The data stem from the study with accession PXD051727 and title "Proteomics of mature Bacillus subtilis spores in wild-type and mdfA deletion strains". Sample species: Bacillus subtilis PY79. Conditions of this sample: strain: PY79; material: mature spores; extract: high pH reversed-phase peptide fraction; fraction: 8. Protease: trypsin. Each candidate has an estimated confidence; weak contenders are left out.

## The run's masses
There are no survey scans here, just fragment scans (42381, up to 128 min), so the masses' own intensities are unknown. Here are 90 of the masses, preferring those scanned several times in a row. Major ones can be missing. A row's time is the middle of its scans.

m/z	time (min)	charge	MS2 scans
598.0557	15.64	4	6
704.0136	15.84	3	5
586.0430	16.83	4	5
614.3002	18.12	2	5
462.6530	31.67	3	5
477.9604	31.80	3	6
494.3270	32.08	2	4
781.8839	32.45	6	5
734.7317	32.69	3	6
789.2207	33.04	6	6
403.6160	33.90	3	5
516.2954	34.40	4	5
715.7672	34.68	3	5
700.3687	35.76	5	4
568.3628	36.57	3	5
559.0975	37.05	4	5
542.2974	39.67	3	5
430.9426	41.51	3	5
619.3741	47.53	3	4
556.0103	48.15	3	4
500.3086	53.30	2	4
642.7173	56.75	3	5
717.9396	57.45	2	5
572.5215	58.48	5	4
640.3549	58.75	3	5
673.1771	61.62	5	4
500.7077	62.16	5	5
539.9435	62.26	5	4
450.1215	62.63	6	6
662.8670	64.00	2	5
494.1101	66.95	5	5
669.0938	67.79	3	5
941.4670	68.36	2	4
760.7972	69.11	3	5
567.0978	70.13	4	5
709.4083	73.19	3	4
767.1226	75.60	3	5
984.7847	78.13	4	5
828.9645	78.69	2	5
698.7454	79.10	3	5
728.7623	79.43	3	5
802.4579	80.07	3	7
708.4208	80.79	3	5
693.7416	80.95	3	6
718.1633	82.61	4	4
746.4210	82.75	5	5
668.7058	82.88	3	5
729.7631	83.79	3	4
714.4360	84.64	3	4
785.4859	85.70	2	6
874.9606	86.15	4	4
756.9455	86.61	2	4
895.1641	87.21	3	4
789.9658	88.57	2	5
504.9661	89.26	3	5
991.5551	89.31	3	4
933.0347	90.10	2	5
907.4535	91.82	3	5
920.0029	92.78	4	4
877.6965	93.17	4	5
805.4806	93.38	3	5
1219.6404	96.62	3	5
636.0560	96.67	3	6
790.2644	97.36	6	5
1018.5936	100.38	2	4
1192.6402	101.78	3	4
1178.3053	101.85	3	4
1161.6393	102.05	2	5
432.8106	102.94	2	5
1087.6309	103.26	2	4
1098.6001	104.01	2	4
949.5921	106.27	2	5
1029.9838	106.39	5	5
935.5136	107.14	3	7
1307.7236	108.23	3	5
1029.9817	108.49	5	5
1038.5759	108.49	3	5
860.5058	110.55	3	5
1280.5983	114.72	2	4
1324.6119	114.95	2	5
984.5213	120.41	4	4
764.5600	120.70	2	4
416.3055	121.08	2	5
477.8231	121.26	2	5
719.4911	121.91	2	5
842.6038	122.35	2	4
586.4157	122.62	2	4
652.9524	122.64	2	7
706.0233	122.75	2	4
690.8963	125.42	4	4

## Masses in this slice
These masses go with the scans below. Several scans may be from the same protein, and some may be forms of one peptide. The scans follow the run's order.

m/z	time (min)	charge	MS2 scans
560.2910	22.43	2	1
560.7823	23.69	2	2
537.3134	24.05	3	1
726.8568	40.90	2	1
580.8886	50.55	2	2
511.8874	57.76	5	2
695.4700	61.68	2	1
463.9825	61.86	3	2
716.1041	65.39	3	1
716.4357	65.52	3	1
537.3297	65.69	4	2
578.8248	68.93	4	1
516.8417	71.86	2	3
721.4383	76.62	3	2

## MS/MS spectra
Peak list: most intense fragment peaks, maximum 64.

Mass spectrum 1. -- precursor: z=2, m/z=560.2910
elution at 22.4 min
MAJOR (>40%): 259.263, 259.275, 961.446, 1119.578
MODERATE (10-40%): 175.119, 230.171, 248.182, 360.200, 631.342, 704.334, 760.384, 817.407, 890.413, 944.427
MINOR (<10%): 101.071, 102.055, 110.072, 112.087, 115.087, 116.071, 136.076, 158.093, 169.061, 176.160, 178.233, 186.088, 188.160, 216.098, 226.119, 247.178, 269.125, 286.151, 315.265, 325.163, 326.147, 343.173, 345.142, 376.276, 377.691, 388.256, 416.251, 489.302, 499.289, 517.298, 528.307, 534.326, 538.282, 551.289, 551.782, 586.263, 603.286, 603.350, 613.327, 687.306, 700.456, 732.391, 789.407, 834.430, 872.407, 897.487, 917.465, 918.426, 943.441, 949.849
Candidate peptides:
1. (tmt)-WTNEGQR - secure, 99%
Peak annotations:
  1119.578 precursor
  230.171 tag ion
  175.119 y1
  360.200 y3
  704.334 y6
  760.384 b4
  817.407 b5
  631.342 b3
  416.251 b1
  732.391 a4
  517.298 b2
  158.093 y1-NH3
  388.256 a1
  603.286 y5
  551.289 precursor-H2O++
  603.350 a3
  112.087 Imm-R-NH3
  343.173 y3-NH3
  286.151 y2-NH3
  101.071 Imm-Q
  551.782 precursor-NH3++
  613.327 b3-H2O
  789.407 a5
  687.306 y6-NH3
  499.289 b2-H2O
  586.263 y5-NH3
  345.142 int(TNE)
  102.055 Imm-E
  489.302 a2

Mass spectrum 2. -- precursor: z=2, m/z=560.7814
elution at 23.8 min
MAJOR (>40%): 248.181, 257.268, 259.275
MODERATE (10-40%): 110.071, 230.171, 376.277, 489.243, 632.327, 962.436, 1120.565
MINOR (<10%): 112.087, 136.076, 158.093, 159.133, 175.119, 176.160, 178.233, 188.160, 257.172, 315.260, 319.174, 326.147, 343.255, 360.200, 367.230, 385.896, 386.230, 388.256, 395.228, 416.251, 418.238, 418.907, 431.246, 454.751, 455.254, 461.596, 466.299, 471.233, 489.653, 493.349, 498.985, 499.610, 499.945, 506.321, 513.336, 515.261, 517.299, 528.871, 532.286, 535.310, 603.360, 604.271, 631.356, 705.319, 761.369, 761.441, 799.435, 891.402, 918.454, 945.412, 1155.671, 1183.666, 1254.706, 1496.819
Compared with scan 1, this peptide measures about 0.98 Da heavier. Shared peaks include that scan's b1, b2, y1 and y3. Shifted by that mass: scan 1's b3 to 632.327, b4 to 761.369, y5 to 604.271, y6 to 705.319.
Candidate peptides:
1. (tmt)-WTN(deam)EGQR - favoured, 80%
Peak annotations:
  230.171 tag ion
  1120.565 precursor
  489.243 y4
  632.327 b3
  175.119 y1
  360.200 y3
  761.369 b4
  158.093 y1-NH3
  604.271 y5
  416.251 b1
  517.299 b2
  705.319 y6
  471.233 y4-H2O
  388.256 a1
  112.087 Imm-R-NH3

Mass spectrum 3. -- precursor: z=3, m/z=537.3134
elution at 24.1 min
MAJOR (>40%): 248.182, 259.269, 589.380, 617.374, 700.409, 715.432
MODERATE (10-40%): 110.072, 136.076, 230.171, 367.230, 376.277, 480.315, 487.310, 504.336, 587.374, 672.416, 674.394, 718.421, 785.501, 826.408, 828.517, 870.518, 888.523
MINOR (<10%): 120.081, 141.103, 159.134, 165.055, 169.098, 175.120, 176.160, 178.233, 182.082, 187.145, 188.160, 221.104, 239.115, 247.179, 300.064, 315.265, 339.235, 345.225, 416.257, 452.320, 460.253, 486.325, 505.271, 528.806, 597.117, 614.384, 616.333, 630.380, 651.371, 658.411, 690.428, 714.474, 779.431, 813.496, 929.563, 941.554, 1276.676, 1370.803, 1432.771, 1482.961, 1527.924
Candidate peptides:
1. (tmt)-HLHTLGAM(ox)QK(tmt) - secure, 99%
Peak annotations:
  700.409 b4-H2O
  589.380 a3
  715.432 y5-CH4SO
  617.374 b3
  480.315 b2
  230.171 tag ion
  367.230 b1
  376.277 y1
  504.336 y2
  718.421 b4
  110.072 Imm-H
  888.523 b6
  587.374 y3-CH4SO
  828.517 y6-CH4SO
  870.518 b6-H2O
  487.310 y2-NH3
  779.431 y5
  658.411 y4-CH4SO
  690.428 a4
  929.563 y7-CH4SO
  452.320 a2
  339.235 a1
  651.371 y3
  941.554 b7-H2O
  486.325 y2-H2O
  813.496 b5-H2O
  239.115 int(HT)
  416.257 b5++
  221.104 int(HT-H2O)

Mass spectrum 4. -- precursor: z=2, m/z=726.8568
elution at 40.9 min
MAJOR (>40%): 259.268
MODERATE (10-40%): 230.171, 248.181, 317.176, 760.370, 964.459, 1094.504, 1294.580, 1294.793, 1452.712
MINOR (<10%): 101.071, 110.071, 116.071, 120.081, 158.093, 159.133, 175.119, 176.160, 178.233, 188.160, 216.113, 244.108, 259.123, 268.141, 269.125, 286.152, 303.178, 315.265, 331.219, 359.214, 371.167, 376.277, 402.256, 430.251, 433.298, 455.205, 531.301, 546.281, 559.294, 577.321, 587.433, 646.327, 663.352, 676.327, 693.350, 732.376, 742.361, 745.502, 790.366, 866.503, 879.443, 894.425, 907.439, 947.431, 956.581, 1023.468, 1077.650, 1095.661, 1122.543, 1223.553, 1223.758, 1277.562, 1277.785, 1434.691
Candidate peptides:
1. (tmt)-EAESNFGWQR - secure, 99%
Peak annotations:
  1452.712 precursor
  230.171 tag ion
  964.459 b7
  760.370 b5
  1094.504 y9
  175.119 y1
  559.294 b3
  894.425 y7
  359.214 b1
  907.439 b6
  331.219 a1
  879.443 a6
  646.327 b4
  120.081 Imm-F
  286.152 y2-NH3
  693.350 y5
  430.251 b2
  732.376 a5
  1023.468 y8
  531.301 a3
  303.178 y2
  546.281 y4
  158.093 y1-NH3
  402.256 a2
  101.071 Imm-Q
  790.366 y6-NH3
  947.431 b7-NH3
  742.361 b5-H2O
  676.327 y5-NH3

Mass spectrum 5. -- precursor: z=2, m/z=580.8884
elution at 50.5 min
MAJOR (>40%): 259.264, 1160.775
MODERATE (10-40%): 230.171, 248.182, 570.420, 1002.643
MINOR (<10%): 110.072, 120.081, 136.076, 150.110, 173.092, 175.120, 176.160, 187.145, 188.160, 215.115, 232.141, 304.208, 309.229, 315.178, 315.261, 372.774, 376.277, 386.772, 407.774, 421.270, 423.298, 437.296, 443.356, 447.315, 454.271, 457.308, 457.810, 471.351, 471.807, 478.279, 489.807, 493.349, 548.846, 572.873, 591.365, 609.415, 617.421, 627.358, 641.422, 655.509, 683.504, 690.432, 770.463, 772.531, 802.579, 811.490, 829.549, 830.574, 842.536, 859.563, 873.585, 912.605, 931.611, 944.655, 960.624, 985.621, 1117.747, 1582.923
Candidate peptides:
1. K(tmt)IVLFVGR - favoured, 75%
2. (tmt)-KIVLFVGR - outside chance, 10%
Localization is not certain.
Peak annotations (first sequence):
  1160.775 precursor
  230.171 tag ion
  570.420 b3
  683.504 b4
  175.120 y1
  471.351 b2
  120.081 Imm-F
  830.574 b5
  802.579 a5
  443.356 a2
  215.115 y2-NH3
  655.509 a4
  690.432 y6
  232.141 y2
  478.279 y4
  591.365 y5

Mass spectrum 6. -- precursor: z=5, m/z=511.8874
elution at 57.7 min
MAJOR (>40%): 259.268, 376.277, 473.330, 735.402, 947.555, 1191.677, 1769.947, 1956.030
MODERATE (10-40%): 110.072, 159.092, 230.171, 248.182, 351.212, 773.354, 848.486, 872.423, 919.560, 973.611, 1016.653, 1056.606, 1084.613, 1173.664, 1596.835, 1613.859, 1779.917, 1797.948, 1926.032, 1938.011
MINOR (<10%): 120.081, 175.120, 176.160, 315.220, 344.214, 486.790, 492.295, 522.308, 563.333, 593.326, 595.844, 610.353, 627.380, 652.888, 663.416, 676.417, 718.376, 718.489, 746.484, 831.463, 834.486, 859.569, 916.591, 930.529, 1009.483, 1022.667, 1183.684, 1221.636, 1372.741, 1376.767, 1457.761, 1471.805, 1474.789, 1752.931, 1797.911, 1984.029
Candidate peptides:
1. (tmt)-SRFDLVHVC(cam)NRPSWVPK(tmt) - secure, 99%
Peak annotations:
  473.330 y2
  1956.030 a14
  735.402 b4
  376.277 y1
  1769.947 a13
  947.555 b6
  1084.613 b7
  110.072 Imm-H
  230.171 tag ion
  848.486 b5
  159.092 Imm-W
  1797.948 b13
  919.560 a6
  1596.835 b11-NH3
  1613.859 b11
  1372.741 y9
  1183.684 b8
  718.376 b4-NH3
  120.081 Imm-F
  1984.029 b14
  1471.805 y10
  831.463 b5-NH3
  930.529 b6-NH3
  1457.761 b10

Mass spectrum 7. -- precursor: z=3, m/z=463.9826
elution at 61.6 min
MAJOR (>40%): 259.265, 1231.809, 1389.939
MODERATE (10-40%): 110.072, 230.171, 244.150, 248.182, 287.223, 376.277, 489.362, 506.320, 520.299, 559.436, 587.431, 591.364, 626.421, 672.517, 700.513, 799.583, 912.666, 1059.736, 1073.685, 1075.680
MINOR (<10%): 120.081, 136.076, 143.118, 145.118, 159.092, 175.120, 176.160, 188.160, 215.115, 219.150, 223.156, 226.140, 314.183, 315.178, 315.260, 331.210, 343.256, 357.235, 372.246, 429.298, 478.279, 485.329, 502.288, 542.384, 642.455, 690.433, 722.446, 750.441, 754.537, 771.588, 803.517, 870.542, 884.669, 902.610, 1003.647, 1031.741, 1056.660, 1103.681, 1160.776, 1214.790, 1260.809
Candidate peptides:
1. (tmt)-K(tmt)IVLFVGR - secure, 99%
Peak annotations:
  1389.939 precursor
  912.666 b4
  799.583 b3
  230.171 tag ion
  1059.736 b5
  672.517 a2
  700.513 b2
  559.436 a1
  587.431 b1
  591.364 y5
  771.588 a3
  175.120 y1
  803.517 y7
  690.433 y6
  1031.741 a5
  884.669 a4
  120.081 Imm-F
  478.279 y4
  215.115 y2-NH3
  314.183 y3-NH3
  331.210 y3

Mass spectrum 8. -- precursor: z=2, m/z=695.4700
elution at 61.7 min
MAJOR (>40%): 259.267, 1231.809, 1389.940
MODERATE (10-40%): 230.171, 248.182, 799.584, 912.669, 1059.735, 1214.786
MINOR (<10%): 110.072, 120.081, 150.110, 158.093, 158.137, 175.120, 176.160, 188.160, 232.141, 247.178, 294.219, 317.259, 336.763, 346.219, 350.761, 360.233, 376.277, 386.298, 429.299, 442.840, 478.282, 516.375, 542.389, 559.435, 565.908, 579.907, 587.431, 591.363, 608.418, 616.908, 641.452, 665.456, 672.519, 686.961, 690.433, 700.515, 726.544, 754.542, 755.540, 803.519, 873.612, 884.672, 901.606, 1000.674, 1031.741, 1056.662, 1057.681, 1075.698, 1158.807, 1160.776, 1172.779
Same neutral mass as scan 7, in a different charge state and at about the same time. Shared peaks include scan 7's b3, b4, b5, y1, y4, y5, y6 and y7.
Candidate peptides:
1. (tmt)-K(tmt)IVLFVGR - secure, 99%
Peak annotations:
  1389.940 precursor
  912.669 b4
  1059.735 b5
  799.584 b3
  230.171 tag ion
  175.120 y1
  686.961 precursor-NH3++
  587.431 b1
  803.519 y7
  700.515 b2
  579.907 b6++
  478.282 y4
  690.433 y6
  1031.741 a5
  591.363 y5
  232.141 y2
  158.093 y1-NH3
  559.435 a1
  608.418 b7++
  120.081 Imm-F
  360.233 int(VLF)
  1158.807 b6
  672.519 a2
  884.672 a4

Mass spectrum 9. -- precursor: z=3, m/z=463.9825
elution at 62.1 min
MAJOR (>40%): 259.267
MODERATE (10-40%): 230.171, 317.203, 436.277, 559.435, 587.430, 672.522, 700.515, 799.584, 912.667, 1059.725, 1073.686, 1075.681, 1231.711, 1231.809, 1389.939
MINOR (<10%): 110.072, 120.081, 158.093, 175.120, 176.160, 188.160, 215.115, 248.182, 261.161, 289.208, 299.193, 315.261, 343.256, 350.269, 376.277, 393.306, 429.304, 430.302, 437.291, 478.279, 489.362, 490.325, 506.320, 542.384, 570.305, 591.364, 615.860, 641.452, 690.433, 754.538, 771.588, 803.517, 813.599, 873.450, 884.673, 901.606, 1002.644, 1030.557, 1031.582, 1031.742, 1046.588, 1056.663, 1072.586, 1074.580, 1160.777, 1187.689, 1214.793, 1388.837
The same neutral mass as scan 8, at another charge and at about the same time. The peaks in common include scan 8's b2, b3, b4, y1, y4, y5, y6 and y7.
Candidate peptides:
1. (tmt)-K(tmt)IVLFVGR - secure, 99%
Peak annotations:
  1389.939 precursor
  230.171 tag ion
  912.667 b4
  799.584 b3
  672.522 a2
  700.515 b2
  587.430 b1
  559.435 a1
  771.588 a3
  175.120 y1
  591.364 y5
  803.517 y7
  120.081 Imm-F
  690.433 y6
  884.673 a4
  478.279 y4
  158.093 y1-NH3
  215.115 y2-NH3

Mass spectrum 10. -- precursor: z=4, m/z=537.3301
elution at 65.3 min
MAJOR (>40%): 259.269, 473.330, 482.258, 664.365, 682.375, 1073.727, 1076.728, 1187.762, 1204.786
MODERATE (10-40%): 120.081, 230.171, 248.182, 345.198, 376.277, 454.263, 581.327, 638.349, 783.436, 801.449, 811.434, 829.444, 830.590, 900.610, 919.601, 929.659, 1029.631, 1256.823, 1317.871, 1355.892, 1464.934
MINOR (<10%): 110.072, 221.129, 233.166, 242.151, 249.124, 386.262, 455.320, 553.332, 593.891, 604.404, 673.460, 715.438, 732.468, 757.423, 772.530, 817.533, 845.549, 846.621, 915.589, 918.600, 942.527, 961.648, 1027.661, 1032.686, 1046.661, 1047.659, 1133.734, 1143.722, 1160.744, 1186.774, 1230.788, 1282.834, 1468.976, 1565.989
Candidate peptides:
1. (tmt)-DHVTFIQFVK(tmt)PK(tmt) - secure, 99%
Peak annotations:
  482.258 b2
  664.365 b4-H2O
  1076.728 y5
  473.330 y2
  1204.786 y6
  682.375 b4
  1187.762 y6-NH3
  929.659 y4
  230.171 tag ion
  454.263 a2
  581.327 b3
  830.590 y3
  829.444 b5
  1317.871 y7
  345.198 b1
  811.434 b5-H2O
  120.081 Imm-F
  376.277 y1
  801.449 a5
  1464.934 y8
  553.332 a3
  732.468 int(QFVK(tmt))
  110.072 Imm-H
  221.129 int(TF-CO)
  604.404 int(FVK(tmt))
  942.527 b6
  249.124 int(TF)
  455.320 y2-H2O
  1565.989 y9
  242.151 int(IQ)

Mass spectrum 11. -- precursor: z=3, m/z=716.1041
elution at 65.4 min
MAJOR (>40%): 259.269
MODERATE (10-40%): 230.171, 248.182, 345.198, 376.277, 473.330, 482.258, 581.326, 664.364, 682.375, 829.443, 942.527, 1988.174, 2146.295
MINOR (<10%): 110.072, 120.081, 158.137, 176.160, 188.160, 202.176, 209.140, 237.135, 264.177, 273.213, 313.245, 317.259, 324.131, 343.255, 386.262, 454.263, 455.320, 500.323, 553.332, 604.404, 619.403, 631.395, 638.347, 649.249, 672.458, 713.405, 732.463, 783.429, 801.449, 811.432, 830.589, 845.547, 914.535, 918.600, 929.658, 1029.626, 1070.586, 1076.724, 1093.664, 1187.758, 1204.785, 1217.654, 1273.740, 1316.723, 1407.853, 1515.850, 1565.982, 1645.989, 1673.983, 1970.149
Same neutral mass as scan 10, in a different charge state and at about the same time. Recurring here: that scan's b6, y1, y2, y3, y4, y5, y6 and y9.
Candidate peptides:
1. (tmt)-DHVTFIQFVK(tmt)PK(tmt) - secure, 99%
Peak annotations:
  2146.295 precursor
  230.171 tag ion
  473.330 y2
  482.258 b2
  829.443 b5
  664.364 b4-H2O
  345.198 b1
  682.375 b4
  942.527 b6
  376.277 y1
  581.326 b3
  1070.586 b7
  1076.724 y5
  830.589 y3
  1204.785 y6
  1673.983 b10
  811.432 b5-H2O
  454.263 a2
  801.449 a5
  1565.982 y9
  110.072 Imm-H
  553.332 a3
  1217.654 b8
  929.658 y4
  455.320 y2-H2O
  1316.723 b9
  914.535 a6
  120.081 Imm-F
  732.463 int(QFVK(tmt))
  1645.989 a10
  209.140 int(HV-CO)
  1187.758 y6-NH3
  604.404 int(FVK(tmt))
  237.135 int(HV)

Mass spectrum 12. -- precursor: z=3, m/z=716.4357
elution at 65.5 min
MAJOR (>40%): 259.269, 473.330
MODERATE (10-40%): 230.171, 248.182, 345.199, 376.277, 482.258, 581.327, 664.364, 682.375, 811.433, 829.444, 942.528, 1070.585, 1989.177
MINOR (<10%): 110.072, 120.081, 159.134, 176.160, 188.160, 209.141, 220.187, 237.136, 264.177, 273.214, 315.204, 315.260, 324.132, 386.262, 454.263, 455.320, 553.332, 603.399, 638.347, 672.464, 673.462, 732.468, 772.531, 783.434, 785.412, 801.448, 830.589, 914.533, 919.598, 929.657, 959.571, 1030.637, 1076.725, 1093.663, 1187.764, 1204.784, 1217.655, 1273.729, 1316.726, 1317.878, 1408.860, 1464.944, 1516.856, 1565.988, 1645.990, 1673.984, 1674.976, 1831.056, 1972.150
Candidate peptides:
1. (tmt)-DHVTFIQFVK(tmt)PK(tmt) with an M+1 precursor - secure, 99%
Peak annotations:
  473.330 y2
  230.171 tag ion
  482.258 b2
  345.199 b1
  682.375 b4
  829.444 b5
  664.364 b4-H2O
  581.327 b3
  942.528 b6
  376.277 y1
  811.433 b5-H2O
  1070.585 b7
  830.589 y3
  1076.725 y5
  929.657 y4
  454.263 a2
  801.448 a5
  553.332 a3
  110.072 Imm-H
  1674.976 b10 13C
  1217.655 b8
  1204.784 y6
  914.533 a6
  455.320 y2-H2O
  120.081 Imm-F
  1316.726 b9
  1317.878 y7
  1673.984 b10
  237.136 int(HV)
  1565.988 y9
  209.141 int(HV-CO)
  732.468 int(QFVK(tmt))
  1645.990 a10
  1464.944 y8
  1187.764 y6-NH3

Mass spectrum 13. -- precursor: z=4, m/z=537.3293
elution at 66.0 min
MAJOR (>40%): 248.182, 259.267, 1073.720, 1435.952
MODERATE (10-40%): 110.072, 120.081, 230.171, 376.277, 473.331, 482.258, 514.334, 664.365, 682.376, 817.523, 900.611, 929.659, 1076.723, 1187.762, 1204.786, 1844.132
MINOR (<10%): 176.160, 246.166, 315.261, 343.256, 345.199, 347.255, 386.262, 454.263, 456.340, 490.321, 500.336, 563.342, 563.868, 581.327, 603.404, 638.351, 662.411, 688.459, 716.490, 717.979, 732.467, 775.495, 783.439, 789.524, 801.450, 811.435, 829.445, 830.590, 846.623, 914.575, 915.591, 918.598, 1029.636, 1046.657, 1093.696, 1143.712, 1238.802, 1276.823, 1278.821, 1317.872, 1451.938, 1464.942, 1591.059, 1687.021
The same neutral mass as scan 11, in a different charge state. Recurring here: scan 11's b4, b5, y1, y2, y3, y4, y5 and y6.
Candidate peptides:
1. (tmt)-DHVTFIQFVK(tmt)PK(tmt) - secure, 99%
Peak annotations:
  230.171 tag ion
  482.258 b2
  1076.723 y5
  1204.786 y6
  664.365 b4-H2O
  473.331 y2
  682.376 b4
  1187.762 y6-NH3
  110.072 Imm-H
  929.659 y4
  376.277 y1
  120.081 Imm-F
  830.590 y3
  1317.872 y7
  829.445 b5
  581.327 b3
  454.263 a2
  811.435 b5-H2O
  1464.942 y8
  345.199 b1
  801.450 a5
  732.467 int(QFVK(tmt))

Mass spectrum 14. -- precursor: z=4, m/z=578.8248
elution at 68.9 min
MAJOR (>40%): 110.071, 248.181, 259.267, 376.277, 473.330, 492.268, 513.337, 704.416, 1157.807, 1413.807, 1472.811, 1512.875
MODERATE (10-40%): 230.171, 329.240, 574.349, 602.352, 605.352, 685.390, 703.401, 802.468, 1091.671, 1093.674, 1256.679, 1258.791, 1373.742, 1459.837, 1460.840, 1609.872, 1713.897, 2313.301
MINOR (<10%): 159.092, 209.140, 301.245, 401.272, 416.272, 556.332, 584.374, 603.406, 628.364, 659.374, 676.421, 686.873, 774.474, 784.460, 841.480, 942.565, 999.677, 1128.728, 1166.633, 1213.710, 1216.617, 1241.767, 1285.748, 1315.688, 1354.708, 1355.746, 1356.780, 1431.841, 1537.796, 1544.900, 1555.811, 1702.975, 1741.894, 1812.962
Relative to scan 6, the neutral mass is about 243.13 Da lighter. Recurring here: that scan's y1 and y2. Shifted by that mass: that scan's b4 to 492.268 (b2 here), b5 to 605.352 (b3 here), b6 to 704.416 (b4 here), b7 to 841.480 (b5 here).
Candidate peptides:
1. (tmt)-FDLVHVC(cam)NRPSWVPK(tmt) - probable, 95%
Peak annotations:
  473.330 y2
  492.268 b2
  110.071 Imm-H
  704.416 b4
  376.277 y1
  230.171 tag ion
  605.352 b3
  841.480 b5
  159.092 Imm-W
  686.873 y9++
  676.421 a4
  1537.796 b11-NH3
  942.565 y6

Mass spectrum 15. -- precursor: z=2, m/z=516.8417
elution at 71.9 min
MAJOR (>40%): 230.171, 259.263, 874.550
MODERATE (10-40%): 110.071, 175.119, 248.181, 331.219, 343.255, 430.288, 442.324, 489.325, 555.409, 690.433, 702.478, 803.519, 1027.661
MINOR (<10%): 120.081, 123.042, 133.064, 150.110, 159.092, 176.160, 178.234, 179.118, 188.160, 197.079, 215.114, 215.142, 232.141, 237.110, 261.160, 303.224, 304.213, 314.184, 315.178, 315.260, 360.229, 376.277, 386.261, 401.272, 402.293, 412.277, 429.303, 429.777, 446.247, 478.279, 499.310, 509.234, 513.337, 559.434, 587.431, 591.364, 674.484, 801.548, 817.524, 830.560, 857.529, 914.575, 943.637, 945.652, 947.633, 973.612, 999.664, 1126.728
Relative to scan 8, this peptide measures about 357.26 Da lighter. Recurring here: that scan's y1, y2, y4, y5 and y6. Moved by the same mass: scan 8's b2 to 343.255 (b1 here), b3 to 442.324 (b2 here), b4 to 555.409 (b3 here), b5 to 702.478 (b4 here), b6 to 801.548 (b5 here).
Candidate peptides:
1. (tmt)-IVLFVGR - secure, 99%
Peak annotations:
  230.171 tag ion
  555.409 b3
  702.478 b4
  690.433 y6
  442.324 b2
  343.255 b1
  175.119 y1
  120.081 Imm-F
  315.260 a1
  591.364 y5
  215.114 y2-NH3
  674.484 a4
  801.548 b5
  360.229 int(VLF)
  314.184 y3-NH3
  478.279 y4
  232.141 y2

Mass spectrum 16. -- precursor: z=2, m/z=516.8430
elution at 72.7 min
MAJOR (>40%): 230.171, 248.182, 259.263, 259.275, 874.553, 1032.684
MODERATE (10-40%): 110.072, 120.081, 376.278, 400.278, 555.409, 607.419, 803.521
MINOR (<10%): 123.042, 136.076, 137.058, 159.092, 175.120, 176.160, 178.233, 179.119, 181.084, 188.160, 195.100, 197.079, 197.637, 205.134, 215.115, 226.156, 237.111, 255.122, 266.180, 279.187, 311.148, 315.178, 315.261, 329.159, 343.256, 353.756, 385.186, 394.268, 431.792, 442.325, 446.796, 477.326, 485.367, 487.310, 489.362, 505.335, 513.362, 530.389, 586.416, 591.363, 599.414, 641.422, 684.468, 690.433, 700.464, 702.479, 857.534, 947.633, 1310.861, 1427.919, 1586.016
The same precursor as scan 15. Recurring here: that scan's b1, b2, b3, b4, y1, y5 and y6.
Candidate peptides:
1. (tmt)-IVLFVGR - probable, 90%
Peak annotations:
  1032.684 precursor
  230.171 tag ion
  120.081 Imm-F
  555.409 b3
  702.479 b4
  343.256 b1
  175.120 y1
  690.433 y6
  442.325 b2
  315.261 a1
  591.363 y5
  684.468 b4-H2O
  215.115 y2-NH3

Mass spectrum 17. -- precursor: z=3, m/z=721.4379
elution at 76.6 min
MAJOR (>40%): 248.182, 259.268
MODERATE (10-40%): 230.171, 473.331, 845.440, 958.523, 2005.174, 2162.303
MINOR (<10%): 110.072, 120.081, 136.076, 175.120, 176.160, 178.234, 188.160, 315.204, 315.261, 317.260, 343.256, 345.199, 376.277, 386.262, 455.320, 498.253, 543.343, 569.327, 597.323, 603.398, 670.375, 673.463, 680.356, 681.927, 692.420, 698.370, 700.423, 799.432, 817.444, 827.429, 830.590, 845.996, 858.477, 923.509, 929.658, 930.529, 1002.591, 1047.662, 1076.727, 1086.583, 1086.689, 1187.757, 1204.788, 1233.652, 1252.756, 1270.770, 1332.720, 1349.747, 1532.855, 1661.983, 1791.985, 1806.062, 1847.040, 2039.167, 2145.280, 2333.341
Compared with scan 10, the neutral mass is about 16.00 Da heavier. Recurring here: scan 10's b1, y1, y2, y3, y4, y5 and y6. Moved by the same mass: scan 10's b2 to 498.253, b3 to 597.323, b4 to 698.370, b5 to 845.440, b6 to 958.523.
Candidate peptides:
1. (tmt)-DH(ox)VTFIQFVK(tmt)PK(tmt) - probable, 90%
Peak annotations:
  2162.303 precursor
  473.331 y2
  230.171 tag ion
  958.523 b6
  845.440 b5
  1086.583 b7
  376.277 y1
  930.529 a6
  817.444 a5
  110.072 Imm-H
  830.590 y3
  120.081 Imm-F
  698.370 b4
  1233.652 b8
  1076.727 y5
  929.658 y4
  1332.720 b9
  680.356 b4-H2O
  569.327 a3
  455.320 y2-H2O
  597.323 b3
  498.253 b2
  345.199 b1
  827.429 b5-H2O
  1204.788 y6
  670.375 a4
  1187.757 y6-NH3

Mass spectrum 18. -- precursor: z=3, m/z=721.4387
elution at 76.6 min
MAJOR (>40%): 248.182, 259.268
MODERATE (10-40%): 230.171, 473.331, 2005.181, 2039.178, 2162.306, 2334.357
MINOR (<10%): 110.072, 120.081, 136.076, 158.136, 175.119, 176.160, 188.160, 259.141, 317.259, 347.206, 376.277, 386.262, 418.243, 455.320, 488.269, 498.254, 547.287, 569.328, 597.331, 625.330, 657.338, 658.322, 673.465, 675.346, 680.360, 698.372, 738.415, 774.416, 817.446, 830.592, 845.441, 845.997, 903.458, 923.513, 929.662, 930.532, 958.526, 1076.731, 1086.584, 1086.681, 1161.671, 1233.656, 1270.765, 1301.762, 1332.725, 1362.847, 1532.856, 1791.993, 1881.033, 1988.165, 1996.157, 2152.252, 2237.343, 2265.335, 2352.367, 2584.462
The same precursor as scan 17 and at about the same time. Shared peaks include that scan's b7, b8, b9, y1, y2, y3, y4 and y5.
Candidate peptides:
1. (tmt)-DH(ox)VTFIQFVK(tmt)PK(tmt) - favoured, 75%
Peak annotations:
  230.171 tag ion
  2162.306 precursor
  473.331 y2
  958.526 b6
  845.441 b5
  110.072 Imm-H
  376.277 y1
  1086.584 b7
  120.081 Imm-F
  930.532 a6
  817.446 a5
  698.372 b4
  1233.656 b8
  929.662 y4
  830.592 y3
  1332.725 b9
  1076.731 y5
  569.328 a3
  498.254 b2
  455.320 y2-H2O
  680.360 b4-H2O

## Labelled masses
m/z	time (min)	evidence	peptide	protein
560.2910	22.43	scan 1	(tmt)-WTNEGQR	cotSA
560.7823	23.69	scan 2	(tmt)-WTN(deam)EGQR (uncertain)	cotSA, if the peptide is right
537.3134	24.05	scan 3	(tmt)-HLHTLGAM(ox)QK(tmt)	cotSA
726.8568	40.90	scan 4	(tmt)-EAESNFGWQR	cotSA
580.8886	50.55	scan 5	K(tmt)IVLFVGR (site uncertain)	cotSA
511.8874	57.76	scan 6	(tmt)-SRFDLVHVC(cam)NRPSWVPK(tmt)	cotSA
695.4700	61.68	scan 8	(tmt)-K(tmt)IVLFVGR	cotSA
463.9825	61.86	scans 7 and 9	(tmt)-K(tmt)IVLFVGR	cotSA
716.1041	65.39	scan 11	(tmt)-DHVTFIQFVK(tmt)PK(tmt)	cotSA
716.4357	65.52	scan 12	(tmt)-DHVTFIQFVK(tmt)PK(tmt) with an M+1 precursor	cotSA
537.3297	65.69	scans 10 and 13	(tmt)-DHVTFIQFVK(tmt)PK(tmt)	cotSA
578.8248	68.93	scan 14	(tmt)-FDLVHVC(cam)NRPSWVPK(tmt)	cotSA
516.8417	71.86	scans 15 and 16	(tmt)-IVLFVGR	cotSA
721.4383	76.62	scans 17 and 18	(tmt)-DH(ox)VTFIQFVK(tmt)PK(tmt)	cotSA

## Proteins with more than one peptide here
- Scans 1, 3, 4, 5, 6, 7, 8, 9, 10, 11, 12, 13, 14, 15, 16 and 17: 8 peptides of Spore coat protein SA (cotSA, P46915). These scans cover residues 78-94, 171-177, 192-199, 244-265 and 355-364 of its 377 residues. Scans 2 and 18 may belong here too.